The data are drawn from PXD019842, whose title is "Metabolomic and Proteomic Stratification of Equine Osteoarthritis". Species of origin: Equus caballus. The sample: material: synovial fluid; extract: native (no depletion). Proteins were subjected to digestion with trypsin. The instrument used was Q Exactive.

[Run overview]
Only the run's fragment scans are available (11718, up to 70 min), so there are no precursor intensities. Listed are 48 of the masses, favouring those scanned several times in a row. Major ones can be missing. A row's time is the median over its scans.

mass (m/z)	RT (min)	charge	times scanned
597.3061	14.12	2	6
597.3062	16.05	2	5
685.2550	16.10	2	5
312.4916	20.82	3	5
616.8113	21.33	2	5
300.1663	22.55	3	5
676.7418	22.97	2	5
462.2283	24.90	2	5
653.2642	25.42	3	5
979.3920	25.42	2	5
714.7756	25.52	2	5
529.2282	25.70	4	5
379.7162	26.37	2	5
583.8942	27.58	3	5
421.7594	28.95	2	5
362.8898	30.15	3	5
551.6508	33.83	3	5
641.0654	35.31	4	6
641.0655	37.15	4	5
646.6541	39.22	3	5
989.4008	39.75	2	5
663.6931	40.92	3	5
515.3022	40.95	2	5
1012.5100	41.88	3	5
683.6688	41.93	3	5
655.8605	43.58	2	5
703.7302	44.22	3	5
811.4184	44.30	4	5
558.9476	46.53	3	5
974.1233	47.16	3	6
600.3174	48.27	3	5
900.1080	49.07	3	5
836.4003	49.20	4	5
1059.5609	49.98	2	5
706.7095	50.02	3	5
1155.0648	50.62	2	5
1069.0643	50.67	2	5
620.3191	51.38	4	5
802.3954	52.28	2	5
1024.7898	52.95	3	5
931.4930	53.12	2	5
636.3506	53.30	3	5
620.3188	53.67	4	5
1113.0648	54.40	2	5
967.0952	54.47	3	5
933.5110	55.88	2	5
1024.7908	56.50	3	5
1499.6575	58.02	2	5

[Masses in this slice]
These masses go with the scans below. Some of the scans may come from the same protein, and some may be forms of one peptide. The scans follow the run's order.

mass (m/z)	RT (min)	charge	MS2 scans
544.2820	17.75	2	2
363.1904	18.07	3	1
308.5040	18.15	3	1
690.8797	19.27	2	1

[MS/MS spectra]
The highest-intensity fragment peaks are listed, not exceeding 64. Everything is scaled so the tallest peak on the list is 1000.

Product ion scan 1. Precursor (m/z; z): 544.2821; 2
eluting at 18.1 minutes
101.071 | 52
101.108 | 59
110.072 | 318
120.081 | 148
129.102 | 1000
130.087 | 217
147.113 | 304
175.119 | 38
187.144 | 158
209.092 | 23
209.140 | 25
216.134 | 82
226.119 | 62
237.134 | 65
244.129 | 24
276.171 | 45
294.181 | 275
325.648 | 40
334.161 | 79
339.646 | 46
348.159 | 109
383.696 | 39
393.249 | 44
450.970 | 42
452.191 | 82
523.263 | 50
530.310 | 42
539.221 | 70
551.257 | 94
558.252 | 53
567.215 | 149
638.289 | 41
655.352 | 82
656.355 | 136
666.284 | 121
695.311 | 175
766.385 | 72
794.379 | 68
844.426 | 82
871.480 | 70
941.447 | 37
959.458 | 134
Top candidate: KDGEQHVFK [0.99]
Protein: Complement factor B (CFB, A0A3Q2IDD2)
Matched peaks: y1 147.113; y2 294.181; y3 393.249; y4 530.310; y7 844.426; y8 959.458; b2 244.129; b5 558.252; b6 695.311; b6^2+ 348.159; b7 794.379; b8 941.447; y1-H2O 129.102; y1-NH3 130.087; y2-H2O 276.171; b2-H2O 226.119; b6-NH3^2+ 339.646; a1 101.108; a2 216.134; a7 766.385; internal HV-CO 209.140; internal HV 237.134; internal GEQH 452.191; imm Q 101.071; imm H 110.072; imm F 120.081

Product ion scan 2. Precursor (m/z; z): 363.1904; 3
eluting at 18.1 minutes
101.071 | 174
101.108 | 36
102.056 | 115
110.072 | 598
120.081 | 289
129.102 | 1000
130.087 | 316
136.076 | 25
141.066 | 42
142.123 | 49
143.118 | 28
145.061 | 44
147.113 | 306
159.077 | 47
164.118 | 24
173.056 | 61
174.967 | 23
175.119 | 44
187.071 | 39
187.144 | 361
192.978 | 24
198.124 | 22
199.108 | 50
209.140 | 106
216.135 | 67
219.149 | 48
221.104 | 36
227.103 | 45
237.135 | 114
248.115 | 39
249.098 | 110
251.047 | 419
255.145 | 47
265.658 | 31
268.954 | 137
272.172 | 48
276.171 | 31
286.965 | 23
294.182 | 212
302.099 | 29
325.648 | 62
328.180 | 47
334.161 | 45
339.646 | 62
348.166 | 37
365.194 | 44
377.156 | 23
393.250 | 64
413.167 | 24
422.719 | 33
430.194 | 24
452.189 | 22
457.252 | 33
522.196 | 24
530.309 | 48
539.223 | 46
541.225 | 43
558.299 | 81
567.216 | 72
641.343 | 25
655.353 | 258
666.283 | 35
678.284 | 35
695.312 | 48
The same neutral mass as scan 1, in a different charge state and at about the same time. The peaks in common include scan 1's b6, y1, y2, y3 and y4.
Top candidate: KDGEQHVFK [0.99]
Protein: Complement factor B (CFB, A0A3Q2IDD2)
Matched peaks: y1 147.113; y2 294.182; y3 393.250; y4 530.309; y4^2+ 265.658; y7^2+ 422.719; b4 430.194; b6 695.312; y1-H2O 129.102; y1-NH3 130.087; y2-H2O 276.171; y5-NH3 641.343; b2-NH3 227.103; b4-NH3 413.167; b5-NH3 541.225; b6-NH3 678.284; b6-NH3^2+ 339.646; a1 101.108; a2 216.135; internal DGE 302.099; internal QHV 365.194; internal GEQH 452.189; imm Q 101.071; imm E 102.056; imm H 110.072; imm F 120.081

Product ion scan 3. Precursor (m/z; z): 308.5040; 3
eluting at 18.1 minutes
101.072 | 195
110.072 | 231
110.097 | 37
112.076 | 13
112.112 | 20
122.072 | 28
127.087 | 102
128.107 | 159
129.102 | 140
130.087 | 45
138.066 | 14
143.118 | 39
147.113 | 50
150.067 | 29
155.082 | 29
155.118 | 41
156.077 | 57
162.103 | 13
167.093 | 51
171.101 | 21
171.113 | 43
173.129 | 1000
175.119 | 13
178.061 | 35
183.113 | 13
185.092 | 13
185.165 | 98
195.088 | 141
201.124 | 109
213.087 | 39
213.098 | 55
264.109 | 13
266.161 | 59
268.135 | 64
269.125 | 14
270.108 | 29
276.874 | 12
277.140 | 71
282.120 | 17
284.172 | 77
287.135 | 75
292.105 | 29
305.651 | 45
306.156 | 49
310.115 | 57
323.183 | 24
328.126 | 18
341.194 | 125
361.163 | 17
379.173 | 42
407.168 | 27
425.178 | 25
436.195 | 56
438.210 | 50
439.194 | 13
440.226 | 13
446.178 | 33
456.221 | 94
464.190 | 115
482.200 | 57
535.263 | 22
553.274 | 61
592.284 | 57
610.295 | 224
Top candidate: TVIGPDGHK [0.99]
Protein: Fibrinogen alpha chain (FGA, A0A3Q2HTG2)
Matched peaks: y1 147.113; y2 284.172; y3 341.194; y3^2+ 171.101; y4 456.221; y5 553.274; y5^2+ 277.140; y6 610.295; y6^2+ 305.651; b2 201.124; y1-H2O 129.102; y1-NH3 130.087; y2-H2O 266.161; y3-H2O 323.183; y4-H2O 438.210; y4-NH3 439.194; y5-H2O 535.263; y5-H2O^2+ 268.135; y6-H2O 592.284; b2-H2O 183.113; a2 173.129; internal GP-CO 127.087; internal IG-CO 143.118; internal GP 155.082; internal GH-CO 167.093; internal IG 171.113; internal PD-CO 185.092; internal GH 195.088; internal PD 213.087; internal GPD 270.108; internal DGH 310.115; internal PDGH 407.168; imm H 110.072

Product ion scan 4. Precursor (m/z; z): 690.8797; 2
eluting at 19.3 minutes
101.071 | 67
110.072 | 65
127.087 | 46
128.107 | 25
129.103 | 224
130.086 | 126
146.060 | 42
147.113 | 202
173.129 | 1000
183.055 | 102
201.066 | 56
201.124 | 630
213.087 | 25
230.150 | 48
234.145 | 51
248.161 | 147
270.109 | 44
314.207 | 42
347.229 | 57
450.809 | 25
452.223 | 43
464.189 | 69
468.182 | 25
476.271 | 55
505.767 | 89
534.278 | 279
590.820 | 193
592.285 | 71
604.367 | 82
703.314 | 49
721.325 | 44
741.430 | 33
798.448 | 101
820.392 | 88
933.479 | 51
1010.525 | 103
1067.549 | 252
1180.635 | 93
Relative to scan 3, the neutral mass is about 457.25 Da heavier. Shared peaks include that scan's b2 and y1. Shifted by that mass, divided by the ion's charge: that scan's y2 to 741.430 (y6 here), y3 to 798.448 (y7 here), y5 to 1010.525 (y9 here), y5^2+ to 505.767 (y9^2+ here), y6 to 1067.549 (y10 here).
Top candidate: TVIGPDGHKEVTK [0.99]
Protein: Fibrinogen alpha chain (FGA, A0A3Q2HTG2)
Matched peaks: y1 147.113; y2 248.161; y3 347.229; y4 476.271; y5 604.367; y6 741.430; y7 798.448; y9 1010.525; y9^2+ 505.767; y10 1067.549; y10^2+ 534.278; y11 1180.635; y11^2+ 590.820; b2 201.124; b3 314.207; y1-H2O 129.103; y1-NH3 130.086; y2-H2O 230.150; a2 173.129; internal PD 213.087; internal GPD 270.109; internal GHKE 452.223; imm H 110.072

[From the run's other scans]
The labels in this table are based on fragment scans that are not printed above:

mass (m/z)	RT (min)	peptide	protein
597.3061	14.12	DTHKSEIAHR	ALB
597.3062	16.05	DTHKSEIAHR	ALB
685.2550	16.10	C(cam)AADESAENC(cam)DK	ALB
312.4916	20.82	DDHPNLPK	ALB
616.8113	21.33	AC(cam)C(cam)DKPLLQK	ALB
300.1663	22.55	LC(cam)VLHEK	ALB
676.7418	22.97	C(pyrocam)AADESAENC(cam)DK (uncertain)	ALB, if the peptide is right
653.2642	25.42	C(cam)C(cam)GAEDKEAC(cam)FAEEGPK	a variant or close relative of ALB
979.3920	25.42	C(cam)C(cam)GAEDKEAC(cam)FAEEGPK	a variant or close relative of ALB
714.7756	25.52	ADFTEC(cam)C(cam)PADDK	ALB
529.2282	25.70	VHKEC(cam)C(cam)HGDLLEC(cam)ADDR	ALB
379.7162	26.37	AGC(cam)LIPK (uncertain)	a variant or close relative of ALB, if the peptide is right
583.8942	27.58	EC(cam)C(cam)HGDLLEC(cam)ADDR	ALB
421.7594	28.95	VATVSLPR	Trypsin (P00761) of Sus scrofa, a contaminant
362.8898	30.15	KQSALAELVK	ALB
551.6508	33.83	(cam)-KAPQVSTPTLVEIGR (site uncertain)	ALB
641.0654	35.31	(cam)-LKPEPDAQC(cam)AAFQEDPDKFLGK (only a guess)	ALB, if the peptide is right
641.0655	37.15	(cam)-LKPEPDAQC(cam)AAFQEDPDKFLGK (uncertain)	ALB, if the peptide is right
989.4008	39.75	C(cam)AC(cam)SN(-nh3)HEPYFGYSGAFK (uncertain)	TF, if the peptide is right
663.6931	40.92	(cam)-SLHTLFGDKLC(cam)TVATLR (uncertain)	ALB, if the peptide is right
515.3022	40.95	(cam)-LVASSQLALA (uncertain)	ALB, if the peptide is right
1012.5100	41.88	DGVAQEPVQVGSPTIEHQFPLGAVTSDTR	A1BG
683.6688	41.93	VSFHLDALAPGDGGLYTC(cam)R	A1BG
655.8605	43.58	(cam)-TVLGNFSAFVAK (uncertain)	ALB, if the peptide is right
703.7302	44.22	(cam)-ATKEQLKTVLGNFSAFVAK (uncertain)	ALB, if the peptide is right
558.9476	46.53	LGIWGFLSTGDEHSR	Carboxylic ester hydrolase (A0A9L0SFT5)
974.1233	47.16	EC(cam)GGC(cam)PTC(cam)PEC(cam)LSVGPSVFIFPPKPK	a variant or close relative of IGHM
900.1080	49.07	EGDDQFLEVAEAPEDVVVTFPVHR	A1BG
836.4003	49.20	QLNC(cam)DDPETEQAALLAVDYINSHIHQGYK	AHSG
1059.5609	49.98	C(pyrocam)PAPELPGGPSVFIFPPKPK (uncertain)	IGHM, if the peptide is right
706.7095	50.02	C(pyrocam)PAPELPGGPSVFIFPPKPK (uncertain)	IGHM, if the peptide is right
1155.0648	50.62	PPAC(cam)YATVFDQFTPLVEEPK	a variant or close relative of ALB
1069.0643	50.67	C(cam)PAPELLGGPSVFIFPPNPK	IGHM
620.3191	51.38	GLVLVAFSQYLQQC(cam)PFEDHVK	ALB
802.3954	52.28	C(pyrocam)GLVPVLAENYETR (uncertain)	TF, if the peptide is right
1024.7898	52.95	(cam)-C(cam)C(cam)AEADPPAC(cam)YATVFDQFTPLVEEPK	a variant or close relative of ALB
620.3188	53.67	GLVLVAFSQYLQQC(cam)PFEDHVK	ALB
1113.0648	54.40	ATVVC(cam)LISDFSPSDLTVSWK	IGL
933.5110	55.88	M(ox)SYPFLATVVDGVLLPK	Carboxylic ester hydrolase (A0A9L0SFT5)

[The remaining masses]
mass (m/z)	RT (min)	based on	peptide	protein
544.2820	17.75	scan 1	KDGEQHVFK	CFB
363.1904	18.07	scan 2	KDGEQHVFK	CFB
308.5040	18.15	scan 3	TVIGPDGHK	FGA
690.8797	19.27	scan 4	TVIGPDGHKEVTK	FGA
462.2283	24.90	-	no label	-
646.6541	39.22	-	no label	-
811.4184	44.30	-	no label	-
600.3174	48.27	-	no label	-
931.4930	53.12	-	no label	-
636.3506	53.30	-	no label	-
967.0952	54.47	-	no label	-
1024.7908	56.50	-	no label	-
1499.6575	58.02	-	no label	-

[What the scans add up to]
- Scans 3 and 4: 2 peptides of Fibrinogen alpha chain (FGA, A0A3Q2HTG2). These scans cover residues 574-586 of its 733 residues.